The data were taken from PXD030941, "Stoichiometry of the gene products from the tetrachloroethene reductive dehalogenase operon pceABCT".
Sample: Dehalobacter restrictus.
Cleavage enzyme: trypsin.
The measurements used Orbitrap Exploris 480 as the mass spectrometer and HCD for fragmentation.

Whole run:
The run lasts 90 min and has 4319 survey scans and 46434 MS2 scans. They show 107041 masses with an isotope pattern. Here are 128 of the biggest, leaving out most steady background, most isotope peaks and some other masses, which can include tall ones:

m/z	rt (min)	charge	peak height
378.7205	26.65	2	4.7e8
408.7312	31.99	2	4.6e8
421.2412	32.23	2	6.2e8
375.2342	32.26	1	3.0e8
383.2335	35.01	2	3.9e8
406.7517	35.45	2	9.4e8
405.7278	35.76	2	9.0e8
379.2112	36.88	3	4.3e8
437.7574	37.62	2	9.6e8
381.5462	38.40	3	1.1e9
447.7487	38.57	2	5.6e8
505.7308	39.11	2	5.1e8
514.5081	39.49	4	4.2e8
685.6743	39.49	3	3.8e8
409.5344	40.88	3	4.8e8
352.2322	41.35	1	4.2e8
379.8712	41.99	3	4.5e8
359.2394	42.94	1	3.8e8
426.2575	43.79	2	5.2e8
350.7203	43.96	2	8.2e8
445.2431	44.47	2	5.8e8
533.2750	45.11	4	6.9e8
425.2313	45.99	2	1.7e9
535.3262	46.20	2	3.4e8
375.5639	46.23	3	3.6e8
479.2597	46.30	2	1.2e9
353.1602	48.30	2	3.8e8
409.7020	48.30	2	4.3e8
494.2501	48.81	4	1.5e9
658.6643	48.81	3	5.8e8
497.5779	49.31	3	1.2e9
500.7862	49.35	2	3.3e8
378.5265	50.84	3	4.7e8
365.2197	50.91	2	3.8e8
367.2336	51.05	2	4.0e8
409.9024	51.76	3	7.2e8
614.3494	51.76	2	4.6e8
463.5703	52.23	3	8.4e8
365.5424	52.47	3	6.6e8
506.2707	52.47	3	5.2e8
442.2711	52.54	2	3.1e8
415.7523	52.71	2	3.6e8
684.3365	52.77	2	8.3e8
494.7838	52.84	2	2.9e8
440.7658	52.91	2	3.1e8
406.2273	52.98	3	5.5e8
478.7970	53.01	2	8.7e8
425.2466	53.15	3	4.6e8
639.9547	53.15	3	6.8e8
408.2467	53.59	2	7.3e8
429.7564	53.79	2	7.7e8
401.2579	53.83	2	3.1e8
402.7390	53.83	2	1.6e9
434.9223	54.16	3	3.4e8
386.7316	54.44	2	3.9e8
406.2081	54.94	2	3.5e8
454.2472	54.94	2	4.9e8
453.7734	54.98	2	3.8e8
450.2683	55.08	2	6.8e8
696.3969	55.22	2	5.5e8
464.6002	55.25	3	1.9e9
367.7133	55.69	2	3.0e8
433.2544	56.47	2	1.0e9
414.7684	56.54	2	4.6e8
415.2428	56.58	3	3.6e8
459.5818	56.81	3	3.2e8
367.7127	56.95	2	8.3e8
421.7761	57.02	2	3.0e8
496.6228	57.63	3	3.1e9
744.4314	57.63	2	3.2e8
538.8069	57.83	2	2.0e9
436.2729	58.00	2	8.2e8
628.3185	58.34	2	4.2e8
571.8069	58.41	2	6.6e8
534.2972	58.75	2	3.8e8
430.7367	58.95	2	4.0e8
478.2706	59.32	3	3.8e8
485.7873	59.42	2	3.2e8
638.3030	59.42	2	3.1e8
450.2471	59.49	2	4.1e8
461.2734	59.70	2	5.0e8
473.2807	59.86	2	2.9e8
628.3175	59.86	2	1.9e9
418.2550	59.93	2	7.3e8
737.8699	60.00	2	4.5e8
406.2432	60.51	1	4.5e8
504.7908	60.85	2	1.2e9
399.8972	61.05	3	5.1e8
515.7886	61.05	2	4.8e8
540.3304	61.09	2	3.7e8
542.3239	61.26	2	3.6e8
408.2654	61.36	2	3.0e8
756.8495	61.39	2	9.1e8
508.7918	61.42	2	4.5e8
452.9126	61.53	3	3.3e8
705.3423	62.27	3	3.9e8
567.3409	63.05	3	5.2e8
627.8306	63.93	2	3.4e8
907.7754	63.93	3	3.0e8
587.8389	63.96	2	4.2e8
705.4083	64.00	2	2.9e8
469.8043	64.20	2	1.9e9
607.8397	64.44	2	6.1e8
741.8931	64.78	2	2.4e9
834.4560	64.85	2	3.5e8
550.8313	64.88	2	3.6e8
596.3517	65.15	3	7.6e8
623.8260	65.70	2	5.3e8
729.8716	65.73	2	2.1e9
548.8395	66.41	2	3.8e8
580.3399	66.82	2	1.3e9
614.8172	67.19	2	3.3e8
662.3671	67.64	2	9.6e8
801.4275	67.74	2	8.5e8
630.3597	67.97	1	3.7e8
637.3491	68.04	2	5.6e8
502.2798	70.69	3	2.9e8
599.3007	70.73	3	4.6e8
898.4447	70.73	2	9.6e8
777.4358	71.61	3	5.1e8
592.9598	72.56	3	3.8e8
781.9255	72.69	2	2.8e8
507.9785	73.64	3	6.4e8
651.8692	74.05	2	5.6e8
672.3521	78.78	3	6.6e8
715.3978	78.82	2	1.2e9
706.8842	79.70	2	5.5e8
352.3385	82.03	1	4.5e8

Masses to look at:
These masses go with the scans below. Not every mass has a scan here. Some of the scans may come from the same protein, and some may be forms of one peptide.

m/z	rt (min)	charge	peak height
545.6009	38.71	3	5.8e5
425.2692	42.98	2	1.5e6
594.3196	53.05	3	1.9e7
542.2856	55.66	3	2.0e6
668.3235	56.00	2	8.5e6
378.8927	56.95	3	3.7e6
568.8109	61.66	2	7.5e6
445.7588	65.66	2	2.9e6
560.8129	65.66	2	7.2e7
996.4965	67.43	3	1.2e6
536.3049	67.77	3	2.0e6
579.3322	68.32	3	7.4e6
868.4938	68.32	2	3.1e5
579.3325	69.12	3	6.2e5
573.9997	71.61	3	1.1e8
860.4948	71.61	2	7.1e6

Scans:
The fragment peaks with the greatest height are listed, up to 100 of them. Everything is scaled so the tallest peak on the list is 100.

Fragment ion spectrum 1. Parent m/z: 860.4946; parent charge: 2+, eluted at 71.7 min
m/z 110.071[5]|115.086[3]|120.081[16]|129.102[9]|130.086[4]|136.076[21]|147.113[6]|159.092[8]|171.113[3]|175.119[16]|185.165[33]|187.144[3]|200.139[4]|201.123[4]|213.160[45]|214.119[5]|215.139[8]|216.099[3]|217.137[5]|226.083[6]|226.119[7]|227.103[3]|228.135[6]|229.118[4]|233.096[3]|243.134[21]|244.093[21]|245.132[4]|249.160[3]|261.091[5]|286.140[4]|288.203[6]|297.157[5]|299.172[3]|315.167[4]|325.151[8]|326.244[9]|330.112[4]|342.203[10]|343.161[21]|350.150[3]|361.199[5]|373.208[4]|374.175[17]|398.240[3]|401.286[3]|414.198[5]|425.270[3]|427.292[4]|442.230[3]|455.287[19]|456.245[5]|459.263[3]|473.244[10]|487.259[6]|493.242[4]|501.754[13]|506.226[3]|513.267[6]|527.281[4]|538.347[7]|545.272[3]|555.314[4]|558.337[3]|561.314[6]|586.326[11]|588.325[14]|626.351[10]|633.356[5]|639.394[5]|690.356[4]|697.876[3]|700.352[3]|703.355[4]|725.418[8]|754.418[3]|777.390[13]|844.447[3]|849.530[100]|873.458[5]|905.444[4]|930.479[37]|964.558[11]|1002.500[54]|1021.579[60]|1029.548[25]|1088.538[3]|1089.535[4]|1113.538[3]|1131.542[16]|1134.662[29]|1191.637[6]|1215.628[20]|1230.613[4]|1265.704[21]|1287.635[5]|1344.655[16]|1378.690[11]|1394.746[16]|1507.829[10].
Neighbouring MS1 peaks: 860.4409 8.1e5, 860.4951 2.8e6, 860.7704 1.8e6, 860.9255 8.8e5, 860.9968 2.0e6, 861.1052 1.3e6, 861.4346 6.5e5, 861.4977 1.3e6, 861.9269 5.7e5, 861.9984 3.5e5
Fragment assignments: imm. H at 110.071, y1 at 175.119, a2 at 185.165, b2 at 213.160, int. IGD at 286.140, y2 at 288.203, b3 at 326.244, int. VIE at 342.203, int. IEM at 374.175, y3 at 401.286, y7++ at 425.270, a4 at 427.292, b4 at 455.287, int. VIEM at 473.244, int. IEMI at 487.259, y4 at 538.347, b5 at 586.326, y11++ at 633.356, y5 at 639.394, y12++ at 697.876, y13++ at 754.418, y7 at 849.530, y8 at 964.558, y9 at 1021.579, y10 at 1134.662, y11 at 1265.704, y12 at 1394.746, y13 at 1507.829
Best candidate: IVIEMIGDPLTHIIR (high, 99%)
Likely co-fragmented peptide: ENVYWVGGIDWNIR (2+, m/z 860.93): b2 at 244.093, b3 at 343.161, b4 at 506.226, y4 at 588.325, y5 at 703.355, y7 at 873.458, y8 at 930.479, y9 at 1029.548, y10 at 1215.628, y11 at 1378.690

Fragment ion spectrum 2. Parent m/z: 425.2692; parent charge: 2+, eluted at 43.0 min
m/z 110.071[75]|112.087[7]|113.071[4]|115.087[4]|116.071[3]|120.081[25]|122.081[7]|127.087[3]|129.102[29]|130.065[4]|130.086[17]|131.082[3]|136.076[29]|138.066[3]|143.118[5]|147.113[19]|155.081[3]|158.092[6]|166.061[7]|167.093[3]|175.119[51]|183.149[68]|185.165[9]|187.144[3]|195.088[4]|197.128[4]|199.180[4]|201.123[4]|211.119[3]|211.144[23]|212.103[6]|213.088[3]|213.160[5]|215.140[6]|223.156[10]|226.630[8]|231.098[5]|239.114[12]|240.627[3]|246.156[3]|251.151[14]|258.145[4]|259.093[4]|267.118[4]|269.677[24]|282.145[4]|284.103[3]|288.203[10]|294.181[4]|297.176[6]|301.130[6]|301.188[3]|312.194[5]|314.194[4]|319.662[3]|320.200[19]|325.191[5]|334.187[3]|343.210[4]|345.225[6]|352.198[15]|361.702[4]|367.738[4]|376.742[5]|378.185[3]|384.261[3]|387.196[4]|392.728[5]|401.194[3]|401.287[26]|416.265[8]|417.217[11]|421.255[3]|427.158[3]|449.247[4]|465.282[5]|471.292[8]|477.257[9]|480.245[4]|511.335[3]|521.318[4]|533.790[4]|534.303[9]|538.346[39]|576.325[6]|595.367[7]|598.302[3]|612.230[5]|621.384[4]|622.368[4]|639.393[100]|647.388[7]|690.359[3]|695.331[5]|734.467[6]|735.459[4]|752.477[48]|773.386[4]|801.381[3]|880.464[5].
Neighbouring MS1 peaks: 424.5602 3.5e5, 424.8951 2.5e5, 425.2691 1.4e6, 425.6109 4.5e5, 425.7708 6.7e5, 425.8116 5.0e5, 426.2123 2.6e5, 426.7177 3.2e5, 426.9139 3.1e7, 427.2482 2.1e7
Relative to scan 1, this peptide measures about 870.45 Da lighter. Shared peaks include that scan's y1, y2, y3, y4 and y5.
Fragment assignments: imm. H at 110.071, imm. R-NH3 at 112.087, y1-NH3 at 158.092, y1 at 175.119, a2 at 183.149, int. LT-CO at 187.144, int. LT-H2O at 197.128, int. TH-CO at 211.119, b2 at 211.144, int. LT at 215.140, int. HI-CO at 223.156, int. TH at 239.114, int. HI at 251.151, y4++ at 269.677, y2 at 288.203, b3-H2O at 294.181, b3 at 312.194, y5++ at 320.200, int. LTH-H2O at 334.187, int. LTH at 352.198, y6-H2O++ at 367.738, y6++ at 376.742, y3-NH3 at 384.261, y3 at 401.287, precursor-H2O++ at 416.265, a4 at 421.255, b4 at 449.247, int. LTHI at 465.282, y4-NH3 at 521.318, y4 at 538.346, y5-H2O at 621.384, y5-NH3 at 622.368, y5 at 639.393, y6-H2O at 734.467, y6 at 752.477
Best candidate: PLTHIIR (high, 99%)

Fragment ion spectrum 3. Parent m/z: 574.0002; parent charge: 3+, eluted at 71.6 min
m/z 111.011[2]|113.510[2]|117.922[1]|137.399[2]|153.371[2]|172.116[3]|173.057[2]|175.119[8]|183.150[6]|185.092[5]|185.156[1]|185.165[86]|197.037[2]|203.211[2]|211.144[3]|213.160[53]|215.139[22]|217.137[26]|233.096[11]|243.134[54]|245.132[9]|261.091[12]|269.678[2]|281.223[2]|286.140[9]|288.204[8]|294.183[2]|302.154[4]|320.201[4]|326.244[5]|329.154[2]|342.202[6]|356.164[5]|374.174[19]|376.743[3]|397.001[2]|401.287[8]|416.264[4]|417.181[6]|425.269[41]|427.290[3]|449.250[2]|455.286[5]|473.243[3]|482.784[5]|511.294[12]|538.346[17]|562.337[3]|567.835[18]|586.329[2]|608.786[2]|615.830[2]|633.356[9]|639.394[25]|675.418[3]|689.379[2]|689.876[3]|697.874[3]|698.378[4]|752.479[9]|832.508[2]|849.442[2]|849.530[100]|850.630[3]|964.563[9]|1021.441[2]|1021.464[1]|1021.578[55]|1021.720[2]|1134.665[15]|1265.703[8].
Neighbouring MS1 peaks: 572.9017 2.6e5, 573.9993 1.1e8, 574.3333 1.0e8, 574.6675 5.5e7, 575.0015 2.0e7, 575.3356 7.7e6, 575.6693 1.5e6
Same neutral mass as scan 1, at another charge and at about the same time. The peaks in common include that scan's y7, y7++, y8, y9, y10, y11, y11++ and y12++.
Fragment assignments: int. GD at 173.057, y1 at 175.119, int. PL-CO at 183.150, a2 at 185.165, int. PL at 211.144, b2 at 213.160, int. LT at 215.139, int. MI-CO at 217.137, int. EM-CO at 233.096, int. IE at 243.134, int. MI at 245.132, int. EM at 261.091, y4++ at 269.678, int. IGD at 286.140, y2 at 288.204, int. MIG at 302.154, y5++ at 320.201, b3 at 326.244, int. VIE at 342.202, int. IEM-H2O at 356.164, int. IEM at 374.174, y6++ at 376.743, y3 at 401.287, y7-H2O++ at 416.264, int. MIGD at 417.181, y7++ at 425.269, a4 at 427.290, int. PLTH at 449.250, b4 at 455.286, int. VIEM at 473.243, y8++ at 482.784, y9++ at 511.294, y4 at 538.346, int. PLTHI at 562.337, y10++ at 567.835, b5 at 586.329, y11++ at 633.356, y5 at 639.394, int. PLTHII at 675.418, y12++ at 697.874, y12++ M+1 at 698.378, y6 at 752.479, y7-NH3 at 832.508, y7 at 849.530, y8 at 964.563, y9 at 1021.578, y10 at 1134.665, y11 at 1265.703
Best candidate: IVIEMIGDPLTHIIR (high, 99%)

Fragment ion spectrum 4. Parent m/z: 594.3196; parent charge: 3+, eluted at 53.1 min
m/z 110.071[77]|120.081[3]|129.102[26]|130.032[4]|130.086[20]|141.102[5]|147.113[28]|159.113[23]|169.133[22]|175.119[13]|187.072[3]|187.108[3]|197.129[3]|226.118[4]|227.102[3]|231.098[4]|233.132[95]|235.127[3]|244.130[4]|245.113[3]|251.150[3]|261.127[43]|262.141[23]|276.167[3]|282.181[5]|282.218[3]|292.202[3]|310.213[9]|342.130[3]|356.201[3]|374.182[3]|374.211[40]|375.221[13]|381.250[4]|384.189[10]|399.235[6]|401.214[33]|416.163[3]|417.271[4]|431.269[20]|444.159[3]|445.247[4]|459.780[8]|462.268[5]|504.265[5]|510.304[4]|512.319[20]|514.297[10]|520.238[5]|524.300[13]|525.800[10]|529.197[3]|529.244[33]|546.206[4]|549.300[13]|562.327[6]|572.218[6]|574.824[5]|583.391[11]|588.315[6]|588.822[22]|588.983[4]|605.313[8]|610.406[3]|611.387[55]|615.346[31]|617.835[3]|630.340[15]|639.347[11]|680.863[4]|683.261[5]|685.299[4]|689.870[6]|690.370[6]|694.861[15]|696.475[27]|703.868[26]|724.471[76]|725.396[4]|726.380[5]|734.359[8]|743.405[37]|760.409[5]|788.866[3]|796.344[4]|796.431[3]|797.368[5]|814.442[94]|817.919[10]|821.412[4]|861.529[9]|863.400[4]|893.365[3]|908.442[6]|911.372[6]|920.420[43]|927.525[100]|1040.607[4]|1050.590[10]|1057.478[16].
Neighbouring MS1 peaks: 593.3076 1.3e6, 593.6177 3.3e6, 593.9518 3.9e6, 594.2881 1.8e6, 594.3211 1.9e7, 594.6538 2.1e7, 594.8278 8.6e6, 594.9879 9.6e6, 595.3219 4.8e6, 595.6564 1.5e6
Fragment assignments: imm. H at 110.071, y1-H2O at 129.102, y1-NH3 at 130.086, y1 at 147.113, int. GE at 187.072, int. ET at 231.098, y2-H2O at 244.130, y2-NH3 at 245.113, int. IH at 251.150, y2 at 262.141, y3 at 375.221, b3 at 399.235, b7++ at 431.269, b8++ at 459.780, y4 at 504.265, b4 at 512.319, y9-H2O++ at 520.238, b9++ at 524.300, y9++ at 529.244, a5 at 583.391, precursor-H2O+++ at 588.315, b10++ at 588.822, y5 at 605.313, b5 at 611.387, b11-H2O++ at 630.340, b11++ at 639.347, b12-H2O++ at 694.861, a6 at 696.475, b12++ at 703.868, b6 at 724.471, y6 at 734.359, b13++ at 760.409, b14++ at 817.919, b7 at 861.529, y7 at 863.400, y8 at 920.420, y9 at 1057.478
Best candidate: RIELVIHGEETELDK (high, 99%)
Likely co-fragmented peptide: M(+15.99)ILAQTLPER (2+, m/z 594.33): y1 at 175.119, b2 at 261.127, b3 at 374.211, y3 at 401.214, b4 at 445.247, y4 at 514.297, y5 at 615.346, y6 at 743.405, y7 at 814.442, y8 at 927.525, y9 at 1040.607

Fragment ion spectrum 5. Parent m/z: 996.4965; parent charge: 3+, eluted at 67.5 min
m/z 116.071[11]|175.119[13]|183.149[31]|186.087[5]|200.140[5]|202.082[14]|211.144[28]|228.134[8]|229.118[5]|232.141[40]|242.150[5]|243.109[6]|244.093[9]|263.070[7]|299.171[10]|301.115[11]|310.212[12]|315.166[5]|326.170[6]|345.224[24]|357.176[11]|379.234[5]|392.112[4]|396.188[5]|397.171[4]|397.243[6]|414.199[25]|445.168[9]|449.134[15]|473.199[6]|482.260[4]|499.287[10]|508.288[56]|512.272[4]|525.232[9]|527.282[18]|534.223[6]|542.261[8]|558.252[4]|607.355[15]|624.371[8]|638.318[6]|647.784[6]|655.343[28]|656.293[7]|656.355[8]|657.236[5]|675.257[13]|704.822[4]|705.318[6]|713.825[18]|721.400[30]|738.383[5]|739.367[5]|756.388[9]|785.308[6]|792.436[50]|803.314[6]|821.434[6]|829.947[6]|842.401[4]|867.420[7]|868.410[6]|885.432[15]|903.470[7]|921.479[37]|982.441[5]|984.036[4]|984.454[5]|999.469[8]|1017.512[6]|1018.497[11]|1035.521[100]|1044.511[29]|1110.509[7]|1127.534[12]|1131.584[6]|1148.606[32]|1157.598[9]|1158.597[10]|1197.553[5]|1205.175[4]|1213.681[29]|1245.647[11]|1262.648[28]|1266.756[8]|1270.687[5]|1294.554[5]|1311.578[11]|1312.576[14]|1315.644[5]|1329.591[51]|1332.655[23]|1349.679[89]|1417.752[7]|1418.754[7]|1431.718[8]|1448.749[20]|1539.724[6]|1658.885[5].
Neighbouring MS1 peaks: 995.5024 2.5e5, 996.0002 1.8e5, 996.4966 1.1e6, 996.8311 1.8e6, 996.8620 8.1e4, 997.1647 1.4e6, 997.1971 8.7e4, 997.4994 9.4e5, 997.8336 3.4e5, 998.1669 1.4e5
Fragment assignments: y1 at 175.119, int. PL-CO at 183.149, int. GQ at 186.087, int. NL-CO at 200.140, int. SN at 202.082, int. PL at 211.144, int. NL at 228.134, int. DL at 229.118, y2 at 232.141, int. LQ at 242.150, int. NQ at 243.109, int. QD at 244.093, b3 at 299.171, int. GQD at 301.115, int. PLV at 310.212, int. SNL at 315.166, int. DPL at 326.170, y3 at 345.224, int. QDL at 357.176, b4-H2O at 396.188, b4-NH3 at 397.171, int. PLVS at 397.243, b4 at 414.199, int. NQSD at 445.168, int. QTEN at 473.199, a5 at 499.287, y4 at 508.288, b5 at 527.282, y5 at 607.355, int. PLVSNL at 624.371, b6-NH3 at 638.318, b6 at 655.343, y6 at 721.400, b7-H2O at 738.383, b7-NH3 at 739.367, b7 at 756.388, y7 at 792.436, y15-NH3++ at 821.434, y15++ at 829.947, b8-H2O at 867.420, b8-NH3 at 868.410, b8 at 885.432, y8-H2O at 903.470, y8 at 921.479, b9-NH3 at 982.441, b9 at 999.469, y9-H2O at 1017.512, y9-NH3 at 1018.497, y9 at 1035.521, b10-NH3 at 1110.509, b10 at 1127.534, y10-NH3 at 1131.584, y10 at 1148.606, y11 at 1262.648, b12-H2O at 1311.578, b12-NH3 at 1312.576, b12 at 1329.591, y12-NH3 at 1332.655, y12 at 1349.679, y13-NH3 at 1431.718, y13 at 1448.749, b14 at 1539.724, y15 at 1658.885
Best candidate: IGQDLQTENQSDPLVSNLNEANVYLGR (high, 99%)

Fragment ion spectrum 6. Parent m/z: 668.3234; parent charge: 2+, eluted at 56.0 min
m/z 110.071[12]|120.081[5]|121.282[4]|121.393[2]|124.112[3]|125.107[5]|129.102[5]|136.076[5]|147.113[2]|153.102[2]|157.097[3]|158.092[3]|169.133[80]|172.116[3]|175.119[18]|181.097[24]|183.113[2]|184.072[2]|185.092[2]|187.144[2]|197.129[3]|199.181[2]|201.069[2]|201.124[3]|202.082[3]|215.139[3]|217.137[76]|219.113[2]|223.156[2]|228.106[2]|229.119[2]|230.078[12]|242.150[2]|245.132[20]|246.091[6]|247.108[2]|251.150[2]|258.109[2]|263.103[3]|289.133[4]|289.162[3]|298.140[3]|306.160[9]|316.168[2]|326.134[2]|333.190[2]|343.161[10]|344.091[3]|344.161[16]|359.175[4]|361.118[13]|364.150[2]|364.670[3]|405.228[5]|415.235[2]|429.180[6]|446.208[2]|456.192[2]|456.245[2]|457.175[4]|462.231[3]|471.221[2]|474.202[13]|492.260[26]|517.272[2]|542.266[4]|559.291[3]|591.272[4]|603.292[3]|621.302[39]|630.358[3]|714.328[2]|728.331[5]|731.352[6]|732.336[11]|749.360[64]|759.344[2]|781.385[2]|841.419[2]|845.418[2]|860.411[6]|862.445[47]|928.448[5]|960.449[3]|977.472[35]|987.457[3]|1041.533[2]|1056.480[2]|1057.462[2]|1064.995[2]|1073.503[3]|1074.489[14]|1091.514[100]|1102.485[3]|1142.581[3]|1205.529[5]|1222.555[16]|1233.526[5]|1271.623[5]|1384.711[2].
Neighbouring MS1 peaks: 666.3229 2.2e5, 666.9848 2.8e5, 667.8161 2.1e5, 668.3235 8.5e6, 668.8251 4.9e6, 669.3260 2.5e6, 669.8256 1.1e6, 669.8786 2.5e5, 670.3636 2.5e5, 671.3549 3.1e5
Fragment assignments: y1-NH3 at 158.092, y1 at 175.119, int. DL-CO at 201.124, int. ND-CO at 202.082, a2 at 217.137, int. DL at 229.119, int. ND at 230.078, int. LQ at 242.150, b2 at 245.132, int. MN at 246.091, int. QE at 258.109, y2-NH3 at 289.133, y2 at 306.160, int. NDL at 343.161, b3 at 359.175, int. MND at 361.118, y3 at 405.228, a4 at 446.208, b4-H2O at 456.192, b4-NH3 at 457.175, int. NDLQ at 471.221, b4 at 474.202, y4 at 492.260, y5-H2O at 603.292, y5 at 621.302, y6-H2O at 731.352, y6-NH3 at 732.336, y6 at 749.360, y7-NH3 at 845.418, y7 at 862.445, y8-NH3 at 960.449, y8 at 977.472, y9-H2O at 1073.503, y9-NH3 at 1074.489, y9 at 1091.514, y10-NH3 at 1205.529, y10 at 1222.555
Best candidate: LMNDLQESVMR (high, 99%)

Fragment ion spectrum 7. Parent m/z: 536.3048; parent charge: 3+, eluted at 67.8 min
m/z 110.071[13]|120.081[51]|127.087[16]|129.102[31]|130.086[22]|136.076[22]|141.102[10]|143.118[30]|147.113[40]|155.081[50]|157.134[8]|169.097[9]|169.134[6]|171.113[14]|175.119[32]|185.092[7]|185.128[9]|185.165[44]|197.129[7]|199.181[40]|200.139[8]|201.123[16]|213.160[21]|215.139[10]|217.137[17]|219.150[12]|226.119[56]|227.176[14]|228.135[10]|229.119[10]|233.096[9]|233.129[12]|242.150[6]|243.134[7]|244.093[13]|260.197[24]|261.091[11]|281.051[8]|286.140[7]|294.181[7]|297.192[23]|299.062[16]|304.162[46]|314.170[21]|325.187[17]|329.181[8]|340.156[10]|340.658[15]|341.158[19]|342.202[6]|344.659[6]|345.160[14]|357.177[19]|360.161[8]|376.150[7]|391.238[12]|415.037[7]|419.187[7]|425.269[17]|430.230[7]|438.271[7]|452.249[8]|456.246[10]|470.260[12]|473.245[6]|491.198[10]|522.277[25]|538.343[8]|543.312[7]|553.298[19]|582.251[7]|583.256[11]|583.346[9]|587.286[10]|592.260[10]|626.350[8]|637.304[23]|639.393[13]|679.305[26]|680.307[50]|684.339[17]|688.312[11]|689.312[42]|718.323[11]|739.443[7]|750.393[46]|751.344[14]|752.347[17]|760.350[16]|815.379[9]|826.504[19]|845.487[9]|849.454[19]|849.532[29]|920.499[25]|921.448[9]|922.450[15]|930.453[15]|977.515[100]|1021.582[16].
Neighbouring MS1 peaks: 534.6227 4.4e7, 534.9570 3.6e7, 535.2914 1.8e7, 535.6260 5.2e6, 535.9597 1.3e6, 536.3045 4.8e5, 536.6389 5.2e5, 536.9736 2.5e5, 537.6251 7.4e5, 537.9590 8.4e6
Against scan 1, this peptide measures about 113.08 Da lighter. Recurring here: that scan's y1, y4, y5, y7, y7++ and y9. Moved by the same mass: that scan's b3 to 213.160 (b2 here), b4 to 342.202 (b3 here), b5 to 473.245 (b4 here).
Fragment assignments: imm. H at 110.071, y1 at 175.119, a2 at 185.165, b2 at 213.160, b3 at 342.202, y7++ at 425.269, b4 at 473.245, y4 at 538.343, y5 at 639.393, y7 at 849.532, y9 at 1021.582
Best candidate: VIEMIGDPLTHIIR (fairly high, 90%)

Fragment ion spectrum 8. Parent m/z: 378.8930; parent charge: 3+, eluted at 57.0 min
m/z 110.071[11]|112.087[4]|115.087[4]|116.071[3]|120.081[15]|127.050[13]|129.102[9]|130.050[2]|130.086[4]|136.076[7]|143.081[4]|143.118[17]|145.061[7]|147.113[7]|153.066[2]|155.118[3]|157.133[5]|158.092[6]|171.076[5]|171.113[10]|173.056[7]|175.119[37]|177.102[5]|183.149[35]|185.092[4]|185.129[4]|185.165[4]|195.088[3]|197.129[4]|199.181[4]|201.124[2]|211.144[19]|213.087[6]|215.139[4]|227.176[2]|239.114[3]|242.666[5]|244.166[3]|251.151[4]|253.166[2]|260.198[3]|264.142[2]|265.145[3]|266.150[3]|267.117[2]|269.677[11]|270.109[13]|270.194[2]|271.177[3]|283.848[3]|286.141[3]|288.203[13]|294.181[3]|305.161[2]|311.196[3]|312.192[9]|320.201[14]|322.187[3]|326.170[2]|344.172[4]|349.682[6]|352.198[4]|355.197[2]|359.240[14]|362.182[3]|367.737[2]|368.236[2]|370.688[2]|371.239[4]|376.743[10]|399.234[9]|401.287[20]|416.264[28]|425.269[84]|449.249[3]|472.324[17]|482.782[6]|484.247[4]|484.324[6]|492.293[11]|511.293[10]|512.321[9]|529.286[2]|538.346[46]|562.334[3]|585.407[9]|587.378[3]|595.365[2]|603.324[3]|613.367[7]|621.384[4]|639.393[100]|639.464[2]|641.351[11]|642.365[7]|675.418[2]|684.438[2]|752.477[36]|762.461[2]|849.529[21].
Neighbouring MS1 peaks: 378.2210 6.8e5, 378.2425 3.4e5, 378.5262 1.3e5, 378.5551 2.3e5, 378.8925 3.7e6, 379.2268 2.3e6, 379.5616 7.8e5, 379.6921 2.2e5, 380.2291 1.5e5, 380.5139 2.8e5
Relative to scan 2, this peptide measures about 285.13 Da heavier. Recurring here: scan 2's y2, y3, y4, y4++, y5, y5++, y6 and y6++.
Fragment assignments: imm. H at 110.071, imm. R-NH3 at 112.087, a2 at 143.118, int. GD-CO at 145.061, y1-NH3 at 158.092, b2 at 171.113, int. GD at 173.056, y1 at 175.119, int. PL-CO at 183.149, int. DP-CO at 185.092, int. LT-H2O at 197.129, int. II-CO at 199.181, int. PL at 211.144, int. DP at 213.087, int. LT at 215.139, int. II at 227.176, int. TH at 239.114, int. HI at 251.151, y4++ at 269.677, int. GDP at 270.109, y2-H2O at 270.194, y2-NH3 at 271.177, y7+++ at 283.848, b3 at 286.141, y2 at 288.203, int. PLT-H2O at 294.181, y5-H2O++ at 311.196, int. PLT at 312.192, y5++ at 320.201, int. DPL at 326.170, int. LTH at 352.198, y6-H2O++ at 367.737, y6++ at 376.743, y3 at 401.287, y7-H2O++ at 416.264, y7++ at 425.269, int. PLTH at 449.249, y8++ at 482.782, y9++ at 511.293, y4 at 538.346, int. PLTHI at 562.334, y5-H2O at 621.384, y5 at 639.393, int. PLTHII at 675.418, y6 at 752.477, y7 at 849.529
Best candidate: IGDPLTHIIR (high, 99%)

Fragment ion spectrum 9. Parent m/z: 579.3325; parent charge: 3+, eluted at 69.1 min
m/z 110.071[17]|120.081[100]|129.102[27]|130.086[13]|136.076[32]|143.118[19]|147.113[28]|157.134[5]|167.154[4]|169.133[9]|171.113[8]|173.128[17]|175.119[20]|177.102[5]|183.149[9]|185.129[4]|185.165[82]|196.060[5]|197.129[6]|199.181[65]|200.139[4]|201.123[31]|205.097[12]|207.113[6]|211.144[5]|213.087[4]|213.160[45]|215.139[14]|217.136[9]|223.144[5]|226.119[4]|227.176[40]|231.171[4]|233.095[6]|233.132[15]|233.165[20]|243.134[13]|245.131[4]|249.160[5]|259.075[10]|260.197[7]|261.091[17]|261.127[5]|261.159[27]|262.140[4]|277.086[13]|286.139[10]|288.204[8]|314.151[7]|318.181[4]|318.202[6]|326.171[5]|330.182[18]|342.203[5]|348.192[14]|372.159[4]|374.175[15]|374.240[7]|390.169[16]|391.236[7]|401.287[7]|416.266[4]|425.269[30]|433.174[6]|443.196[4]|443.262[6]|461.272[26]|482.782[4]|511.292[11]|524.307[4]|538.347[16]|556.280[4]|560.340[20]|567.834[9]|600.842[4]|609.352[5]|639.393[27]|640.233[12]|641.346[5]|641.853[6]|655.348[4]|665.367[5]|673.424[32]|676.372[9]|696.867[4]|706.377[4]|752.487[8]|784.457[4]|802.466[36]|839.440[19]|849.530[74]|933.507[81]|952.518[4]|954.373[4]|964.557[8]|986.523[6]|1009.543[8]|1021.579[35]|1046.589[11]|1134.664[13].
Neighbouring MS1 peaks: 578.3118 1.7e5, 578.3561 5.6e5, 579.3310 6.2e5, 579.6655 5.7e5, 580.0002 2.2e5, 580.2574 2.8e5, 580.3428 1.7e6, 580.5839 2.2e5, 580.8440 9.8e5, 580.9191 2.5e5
Relative to scan 3, the neutral mass is about 16.00 Da heavier. Recurring here: scan 3's y7, y7++, y8, y8++, y9, y9++, y10 and y10++. Moved by the same mass, divided by the ion's charge: scan 3's y11++ to 641.346.
Fragment assignments: imm. H at 110.071, y1 at 175.119, a2 at 185.165, b2 at 213.160, int. IGD at 286.139, y2 at 288.204, int. DPL at 326.171, int. VIE at 342.203, int. IEM(+15.99)-H2O at 372.159, int. IEM(+15.99) at 390.169, y3 at 401.287, y7-H2O++ at 416.266, y7++ at 425.269, int. M(+15.99)IGD at 433.174, y8++ at 482.782, y9++ at 511.292, y4 at 538.347, y10++ at 567.834, y11-CH4SO++ at 609.352, y5 at 639.393, y11++ at 641.346, y11++ M+1 at 641.853, y12-H2O++ at 696.867, y7 at 849.530, y8 at 964.557, y9 at 1021.579, y10 at 1134.664
Best candidate: IVIEM(+15.99)IGDPLTHIIR (high, 99%)
Likely co-fragmented peptide: FGLYDAVMLK (2+, m/z 578.81): y1 at 147.113, b2 at 205.097, y2 at 260.197, b3 at 318.181, y3 at 391.236, y6 at 676.372, y8 at 952.518, y9 at 1009.543

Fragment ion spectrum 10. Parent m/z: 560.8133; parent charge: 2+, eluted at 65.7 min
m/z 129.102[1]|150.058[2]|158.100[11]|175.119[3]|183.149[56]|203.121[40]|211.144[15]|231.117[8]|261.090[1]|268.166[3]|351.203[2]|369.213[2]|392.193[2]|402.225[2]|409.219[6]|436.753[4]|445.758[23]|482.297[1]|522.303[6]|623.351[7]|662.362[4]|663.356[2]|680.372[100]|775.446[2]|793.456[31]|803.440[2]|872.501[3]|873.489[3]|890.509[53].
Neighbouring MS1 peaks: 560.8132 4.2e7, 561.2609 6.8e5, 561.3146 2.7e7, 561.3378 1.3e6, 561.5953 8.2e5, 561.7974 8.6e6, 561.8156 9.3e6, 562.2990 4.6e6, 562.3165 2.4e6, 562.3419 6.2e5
Fragment assignments: y1 at 175.119, int. PI-CO at 183.149, a2 at 203.121, int. PI at 211.144, b2 at 231.117, int. PIG at 268.166, int. PIGT at 369.213, y3-NH3 at 392.193, y3 at 409.219, y8-H2O++ at 436.753, y8++ at 445.758, int. PIGTI at 482.297, y4 at 522.303, y5 at 623.351, y6-H2O at 662.362, y6 at 680.372, y7-H2O at 775.446, y7 at 793.456, y8-H2O at 872.501, y8-NH3 at 873.489, y8 at 890.509
Best candidate: MVPIGTIFSR (high, 99%)

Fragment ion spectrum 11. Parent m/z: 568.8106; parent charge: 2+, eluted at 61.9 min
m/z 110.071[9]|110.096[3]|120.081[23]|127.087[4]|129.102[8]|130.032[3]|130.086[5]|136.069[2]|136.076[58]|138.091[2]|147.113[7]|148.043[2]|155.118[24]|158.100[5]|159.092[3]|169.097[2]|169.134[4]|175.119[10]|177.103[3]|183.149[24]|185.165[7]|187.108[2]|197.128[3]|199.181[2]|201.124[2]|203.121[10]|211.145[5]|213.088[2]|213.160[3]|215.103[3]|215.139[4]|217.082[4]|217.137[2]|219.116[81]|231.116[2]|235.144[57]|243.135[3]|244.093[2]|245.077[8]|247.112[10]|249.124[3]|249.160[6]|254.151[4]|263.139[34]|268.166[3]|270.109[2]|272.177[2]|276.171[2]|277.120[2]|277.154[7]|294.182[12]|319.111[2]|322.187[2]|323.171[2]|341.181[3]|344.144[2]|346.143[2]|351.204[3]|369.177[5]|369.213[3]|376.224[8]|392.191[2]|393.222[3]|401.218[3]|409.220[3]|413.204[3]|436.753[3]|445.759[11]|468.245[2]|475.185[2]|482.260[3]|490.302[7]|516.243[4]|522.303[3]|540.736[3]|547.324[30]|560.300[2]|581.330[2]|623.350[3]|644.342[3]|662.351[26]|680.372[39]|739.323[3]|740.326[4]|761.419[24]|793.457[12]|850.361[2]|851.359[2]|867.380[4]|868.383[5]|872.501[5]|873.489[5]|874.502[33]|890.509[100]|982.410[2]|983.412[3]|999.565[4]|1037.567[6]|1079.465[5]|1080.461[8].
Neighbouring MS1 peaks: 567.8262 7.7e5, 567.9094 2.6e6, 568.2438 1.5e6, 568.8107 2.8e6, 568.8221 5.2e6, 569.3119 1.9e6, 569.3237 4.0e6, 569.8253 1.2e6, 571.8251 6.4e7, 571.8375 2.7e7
Compared with scan 10, this peptide measures about 15.99 Da heavier. Recurring here: scan 10's y1, y3, y4, y5, y6, y7, y8 and y8++. Shifted by that mass: that scan's b2 to 247.112.
Fragment assignments: imm. F at 120.081, y1 at 175.119, a2 at 219.116, b2 at 247.112, int. PIG at 268.166, int. PIGT at 369.213, y3-NH3 at 392.191, y3 at 409.220, y8-H2O++ at 436.753, y8++ at 445.759, y4 at 522.303, precursor-NH3++ at 560.300, y5 at 623.350, y6 at 680.372, y7 at 793.457, y8-H2O at 872.501, y8-NH3 at 873.489, y8 at 890.509
Best candidate: M(+15.99)VPIGTIFSR (high, 99%)
Likely co-fragmented peptide: VYLVDGPVFK (2+, m/z 568.82): y1 at 147.113, b2 at 263.139, y2 at 294.182, b3 at 376.224, y4 at 490.302, y5 at 547.324, y6 at 662.351, y7 at 761.419, y8 at 874.502, y9 at 1037.567

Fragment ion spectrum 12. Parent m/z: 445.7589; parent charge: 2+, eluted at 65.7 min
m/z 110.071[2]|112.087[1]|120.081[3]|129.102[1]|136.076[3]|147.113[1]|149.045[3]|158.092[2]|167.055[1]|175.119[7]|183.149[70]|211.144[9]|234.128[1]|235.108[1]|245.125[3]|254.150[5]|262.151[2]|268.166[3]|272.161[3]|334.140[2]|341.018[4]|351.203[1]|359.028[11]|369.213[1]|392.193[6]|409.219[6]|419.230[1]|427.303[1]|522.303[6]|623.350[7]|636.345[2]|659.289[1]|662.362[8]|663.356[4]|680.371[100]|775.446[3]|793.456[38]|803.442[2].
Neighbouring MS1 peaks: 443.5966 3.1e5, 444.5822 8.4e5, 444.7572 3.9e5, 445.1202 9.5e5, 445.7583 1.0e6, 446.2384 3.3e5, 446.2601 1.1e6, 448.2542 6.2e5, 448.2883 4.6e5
Against scan 10, this peptide measures about 230.11 Da lighter. The two peak together, so the shorter may have broken off the longer in the ion source. Shared peaks include scan 10's y1, y3, y4, y5, y6 and y7.
Fragment assignments: imm. R-NH3 at 112.087, imm. F at 120.081, y1-NH3 at 158.092, y1 at 175.119, a2 at 183.149, b2 at 211.144, int. FS at 235.108, y2-NH3 at 245.125, int. IGT-H2O at 254.150, y2 at 262.151, b3 at 268.166, int. IGT at 272.161, b4-H2O at 351.203, b4 at 369.213, y3-NH3 at 392.193, y3 at 409.219, int. GTIF at 419.230, y4 at 522.303, y5 at 623.350, y6-H2O at 662.362, y6 at 680.371, y7-H2O at 775.446, y7 at 793.456
Best candidate: PIGTIFSR (high, 99%)

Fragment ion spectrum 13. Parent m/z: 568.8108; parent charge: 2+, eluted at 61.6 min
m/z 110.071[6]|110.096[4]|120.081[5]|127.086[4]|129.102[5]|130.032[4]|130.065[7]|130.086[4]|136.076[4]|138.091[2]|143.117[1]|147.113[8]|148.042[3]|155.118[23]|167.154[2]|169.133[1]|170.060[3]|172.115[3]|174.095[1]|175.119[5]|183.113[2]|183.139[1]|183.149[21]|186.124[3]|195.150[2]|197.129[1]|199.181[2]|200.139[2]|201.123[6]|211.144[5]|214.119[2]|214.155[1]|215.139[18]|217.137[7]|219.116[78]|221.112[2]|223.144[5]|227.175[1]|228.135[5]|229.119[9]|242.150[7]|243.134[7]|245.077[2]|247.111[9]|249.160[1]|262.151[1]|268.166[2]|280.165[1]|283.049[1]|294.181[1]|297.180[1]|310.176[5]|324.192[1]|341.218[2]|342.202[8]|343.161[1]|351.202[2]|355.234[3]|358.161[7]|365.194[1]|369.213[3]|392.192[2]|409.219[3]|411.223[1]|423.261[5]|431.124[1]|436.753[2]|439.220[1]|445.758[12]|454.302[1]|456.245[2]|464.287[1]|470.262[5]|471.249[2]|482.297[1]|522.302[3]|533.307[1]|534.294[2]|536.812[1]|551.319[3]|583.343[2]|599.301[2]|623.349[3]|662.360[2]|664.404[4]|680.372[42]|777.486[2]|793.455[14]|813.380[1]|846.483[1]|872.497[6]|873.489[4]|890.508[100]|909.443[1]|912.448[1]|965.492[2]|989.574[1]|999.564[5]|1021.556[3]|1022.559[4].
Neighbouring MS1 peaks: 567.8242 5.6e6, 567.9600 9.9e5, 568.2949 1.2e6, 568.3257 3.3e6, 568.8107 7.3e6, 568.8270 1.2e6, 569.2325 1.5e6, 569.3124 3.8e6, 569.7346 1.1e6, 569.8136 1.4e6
Same precursor as scan 11 and at about the same time. Recurring here: scan 11's y1, y3, y4, y5, y6, y7, y8 and y8++.
Fragment assignments: imm. F at 120.081, int. VP-CO at 169.133, y1 at 175.119, b2-CH4SO at 183.113, int. PI-CO at 183.149, int. VP at 197.129, int. PI at 211.144, int. TI at 215.139, a2 at 219.116, b2 at 247.111, y2 at 262.151, int. PIG at 268.166, b3-CH4SO at 280.165, int. PIGT at 369.213, y3-NH3 at 392.192, y3 at 409.219, y8-H2O++ at 436.753, y8++ at 445.758, int. PIGTI at 482.297, y4 at 522.302, precursor-CH4SO++ at 536.812, y5 at 623.349, y6-H2O at 662.360, y6 at 680.372, y7 at 793.455, y8-H2O at 872.497, y8-NH3 at 873.489, y8 at 890.508, y9 at 989.574
Best candidate: M(+15.99)VPIGTIFSR (high, 99%)
Likely co-fragmented peptide: LEDIIQIYK (2+, m/z 567.82): y1 at 147.113, b2 at 243.134, y2 at 310.176, b3 at 358.161, y3 at 423.261, y4 at 551.319, y5 at 664.404, y6 at 777.486, y8 at 1021.556

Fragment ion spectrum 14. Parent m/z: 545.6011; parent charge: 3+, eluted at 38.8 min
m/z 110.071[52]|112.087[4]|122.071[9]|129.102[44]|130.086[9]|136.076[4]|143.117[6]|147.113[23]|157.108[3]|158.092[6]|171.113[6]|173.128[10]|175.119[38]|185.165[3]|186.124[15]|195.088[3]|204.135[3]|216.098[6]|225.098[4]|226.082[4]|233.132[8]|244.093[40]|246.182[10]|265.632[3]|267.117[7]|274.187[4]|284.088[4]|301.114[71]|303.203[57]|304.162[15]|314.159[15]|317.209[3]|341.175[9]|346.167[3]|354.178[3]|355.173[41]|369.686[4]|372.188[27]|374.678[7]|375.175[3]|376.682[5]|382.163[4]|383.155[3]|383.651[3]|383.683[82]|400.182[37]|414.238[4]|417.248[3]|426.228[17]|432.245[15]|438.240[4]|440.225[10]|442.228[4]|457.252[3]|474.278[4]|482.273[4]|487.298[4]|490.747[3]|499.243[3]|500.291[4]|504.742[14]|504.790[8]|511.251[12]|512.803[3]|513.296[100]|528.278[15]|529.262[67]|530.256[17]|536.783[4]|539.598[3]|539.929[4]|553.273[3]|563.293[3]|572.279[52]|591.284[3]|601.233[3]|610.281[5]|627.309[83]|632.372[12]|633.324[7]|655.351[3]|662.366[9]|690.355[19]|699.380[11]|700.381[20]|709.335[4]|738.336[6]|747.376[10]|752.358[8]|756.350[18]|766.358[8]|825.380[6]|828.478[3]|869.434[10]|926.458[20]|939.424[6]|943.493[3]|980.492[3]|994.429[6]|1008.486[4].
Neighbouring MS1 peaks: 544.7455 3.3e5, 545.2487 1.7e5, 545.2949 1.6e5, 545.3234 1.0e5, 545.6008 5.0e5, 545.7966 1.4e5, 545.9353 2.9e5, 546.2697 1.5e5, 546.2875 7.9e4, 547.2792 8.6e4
Fragment assignments: imm. H at 110.071, imm. R-NH3 at 112.087, y1-H2O at 157.108, y1-NH3 at 158.092, y1 at 175.119, y4++ at 265.632, y2 at 304.162, y5++ at 314.159, b6-H2O++ at 346.167, b6++ at 355.173, b7-H2O++ at 374.678, b7++ at 383.683, b8++ at 440.225, b4 at 457.252, b9++ at 504.742, y4 at 530.256, precursor-H2O+++ at 539.598, precursor-NH3+++ at 539.929, b10++ at 553.273, b5 at 572.279, y5-NH3 at 610.281, y5 at 627.309, b6 at 709.335, y6-H2O at 738.336, y6 at 756.350, b7 at 766.358, y7 at 869.434, y8 at 926.458, a9 at 980.492, b9 at 1008.486
Best candidate: RNSVDHGIEPPEER (high, 99%)

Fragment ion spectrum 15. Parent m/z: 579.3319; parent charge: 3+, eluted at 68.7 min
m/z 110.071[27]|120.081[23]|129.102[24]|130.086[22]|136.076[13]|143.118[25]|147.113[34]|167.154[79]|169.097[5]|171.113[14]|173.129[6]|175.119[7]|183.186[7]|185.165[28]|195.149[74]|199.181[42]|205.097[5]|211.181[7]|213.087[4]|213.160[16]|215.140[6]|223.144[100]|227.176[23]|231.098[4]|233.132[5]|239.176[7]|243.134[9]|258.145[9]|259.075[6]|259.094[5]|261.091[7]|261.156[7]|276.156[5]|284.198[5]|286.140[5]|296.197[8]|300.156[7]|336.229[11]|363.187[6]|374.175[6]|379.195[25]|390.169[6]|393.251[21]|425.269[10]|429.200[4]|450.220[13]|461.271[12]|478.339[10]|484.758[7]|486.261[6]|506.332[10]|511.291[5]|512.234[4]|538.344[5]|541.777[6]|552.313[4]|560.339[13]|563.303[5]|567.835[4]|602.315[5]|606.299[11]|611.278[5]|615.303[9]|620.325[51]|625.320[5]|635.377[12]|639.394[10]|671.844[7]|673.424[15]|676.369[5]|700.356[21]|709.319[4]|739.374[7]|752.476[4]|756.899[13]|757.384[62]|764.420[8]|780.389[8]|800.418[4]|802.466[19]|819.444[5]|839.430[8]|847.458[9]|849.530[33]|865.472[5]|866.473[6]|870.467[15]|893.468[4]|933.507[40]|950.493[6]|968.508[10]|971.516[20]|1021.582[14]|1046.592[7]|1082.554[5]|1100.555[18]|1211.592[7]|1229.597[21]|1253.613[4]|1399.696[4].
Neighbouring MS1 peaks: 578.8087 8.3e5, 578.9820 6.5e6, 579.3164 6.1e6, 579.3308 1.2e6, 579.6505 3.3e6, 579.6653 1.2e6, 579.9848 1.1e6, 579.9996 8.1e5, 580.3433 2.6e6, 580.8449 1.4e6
Same precursor as scan 9 and at about the same time. Shared peaks include scan 9's y1, y4, y5, y7, y7++, y9, y9++ and y10++.
Fragment assignments: imm. H at 110.071, y1 at 175.119, a2 at 185.165, b2-H2O at 195.149, b2 at 213.160, y7++ at 425.269, y9++ at 511.291, y4 at 538.344, y10++ at 567.835, b5 at 602.315, y5 at 639.394, y6 at 752.476, y7 at 849.530, y9 at 1021.582
Best candidate: IVIEM(+15.99)IGDPLTHIIR (high, 99%)

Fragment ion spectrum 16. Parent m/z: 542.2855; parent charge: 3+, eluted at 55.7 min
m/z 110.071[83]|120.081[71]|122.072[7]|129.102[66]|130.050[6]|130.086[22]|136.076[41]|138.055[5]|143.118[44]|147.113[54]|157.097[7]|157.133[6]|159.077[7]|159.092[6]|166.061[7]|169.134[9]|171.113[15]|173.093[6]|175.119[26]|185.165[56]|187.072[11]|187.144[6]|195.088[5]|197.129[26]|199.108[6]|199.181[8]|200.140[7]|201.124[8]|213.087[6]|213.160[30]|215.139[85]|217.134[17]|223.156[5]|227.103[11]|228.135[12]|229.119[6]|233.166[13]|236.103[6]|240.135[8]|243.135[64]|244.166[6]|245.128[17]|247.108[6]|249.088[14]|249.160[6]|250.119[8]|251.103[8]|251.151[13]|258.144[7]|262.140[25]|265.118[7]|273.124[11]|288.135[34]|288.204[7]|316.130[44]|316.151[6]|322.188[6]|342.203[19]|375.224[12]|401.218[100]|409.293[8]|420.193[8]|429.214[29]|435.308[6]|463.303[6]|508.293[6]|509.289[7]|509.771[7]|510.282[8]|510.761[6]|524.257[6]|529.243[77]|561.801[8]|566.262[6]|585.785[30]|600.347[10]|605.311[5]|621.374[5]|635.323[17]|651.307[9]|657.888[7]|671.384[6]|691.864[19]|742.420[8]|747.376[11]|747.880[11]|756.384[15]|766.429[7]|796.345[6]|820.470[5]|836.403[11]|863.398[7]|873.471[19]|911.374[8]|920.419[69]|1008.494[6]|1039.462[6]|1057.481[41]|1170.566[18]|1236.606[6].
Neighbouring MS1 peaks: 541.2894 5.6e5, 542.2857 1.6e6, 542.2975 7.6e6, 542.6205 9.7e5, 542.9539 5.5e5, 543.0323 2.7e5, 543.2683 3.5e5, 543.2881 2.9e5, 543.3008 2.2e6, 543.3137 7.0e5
Relative to scan 4, this peptide measures about 156.10 Da lighter. The peaks in common include that scan's y1, y2, y3, y5, y7, y8, y9 and y9++. Shifted by that mass: that scan's b3 to 243.135 (b2 here).
Fragment assignments: imm. H at 110.071, y1-H2O at 129.102, y1-NH3 at 130.086, y1 at 147.113, a2 at 215.139, b2 at 243.135, y2 at 262.140, int. ELV at 342.203, y3 at 375.224, int. LVIH at 463.303, y9++ at 529.243, y10++ at 585.785, y5 at 605.311, y11++ at 635.323, y12++ at 691.864, y13-H2O++ at 747.376, y13-H2O++ M+1 at 747.880, y13++ at 756.384, y7 at 863.398, y8 at 920.419, y9-H2O at 1039.462, y9 at 1057.481, y10 at 1170.566
Best candidate: IELVIHGEETELDK (high, 99%)

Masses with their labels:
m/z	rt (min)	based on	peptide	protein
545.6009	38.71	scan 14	RNSVDHGIEPPEER	Chemotaxis protein CheA (A0A857DPU8)
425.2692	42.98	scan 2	PLTHIIR	Chemotaxis protein CheA (A0A857DPU8)
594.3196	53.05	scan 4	RIELVIHGEETELDK	Chemotaxis protein CheA (A0A857DPU8)
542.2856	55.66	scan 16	IELVIHGEETELDK	Chemotaxis protein CheA (A0A857DPU8)
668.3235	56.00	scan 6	LMNDLQESVMR	Chemotaxis protein CheA (A0A857DPU8)
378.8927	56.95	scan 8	IGDPLTHIIR	Chemotaxis protein CheA (A0A857DPU8)
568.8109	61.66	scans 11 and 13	M(+15.99)VPIGTIFSR	Chemotaxis protein CheA (A0A857DPU8)
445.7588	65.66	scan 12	PIGTIFSR	Chemotaxis protein CheA (A0A857DPU8)
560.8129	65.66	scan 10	MVPIGTIFSR	Chemotaxis protein CheA (A0A857DPU8)
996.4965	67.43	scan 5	IGQDLQTENQSDPLVSNLNEANVYLGR	Chemotaxis protein CheA (A0A857DPU8)
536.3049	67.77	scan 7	VIEMIGDPLTHIIR	Chemotaxis protein CheA (A0A857DPU8)
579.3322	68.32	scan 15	IVIEM(+15.99)IGDPLTHIIR	Chemotaxis protein CheA (A0A857DPU8)
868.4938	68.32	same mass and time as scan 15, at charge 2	IVIEM(+15.99)IGDPLTHIIR	Chemotaxis protein CheA (A0A857DPU8)
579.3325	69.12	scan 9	IVIEM(+15.99)IGDPLTHIIR	Chemotaxis protein CheA (A0A857DPU8)
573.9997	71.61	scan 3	IVIEMIGDPLTHIIR	Chemotaxis protein CheA (A0A857DPU8)
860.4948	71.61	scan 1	IVIEMIGDPLTHIIR	Chemotaxis protein CheA (A0A857DPU8)

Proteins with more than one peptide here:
- Scans 1, 2, 3, 4, 5, 6, 7, 8, 9, 10, 11, 12, 13, 14, 15 and 16: 11 peptides of Chemotaxis protein CheA (GQ588_11660, A0A857DPU8). These scans cover residues 331-368, 371-380 and 395-437 of its 693 residues.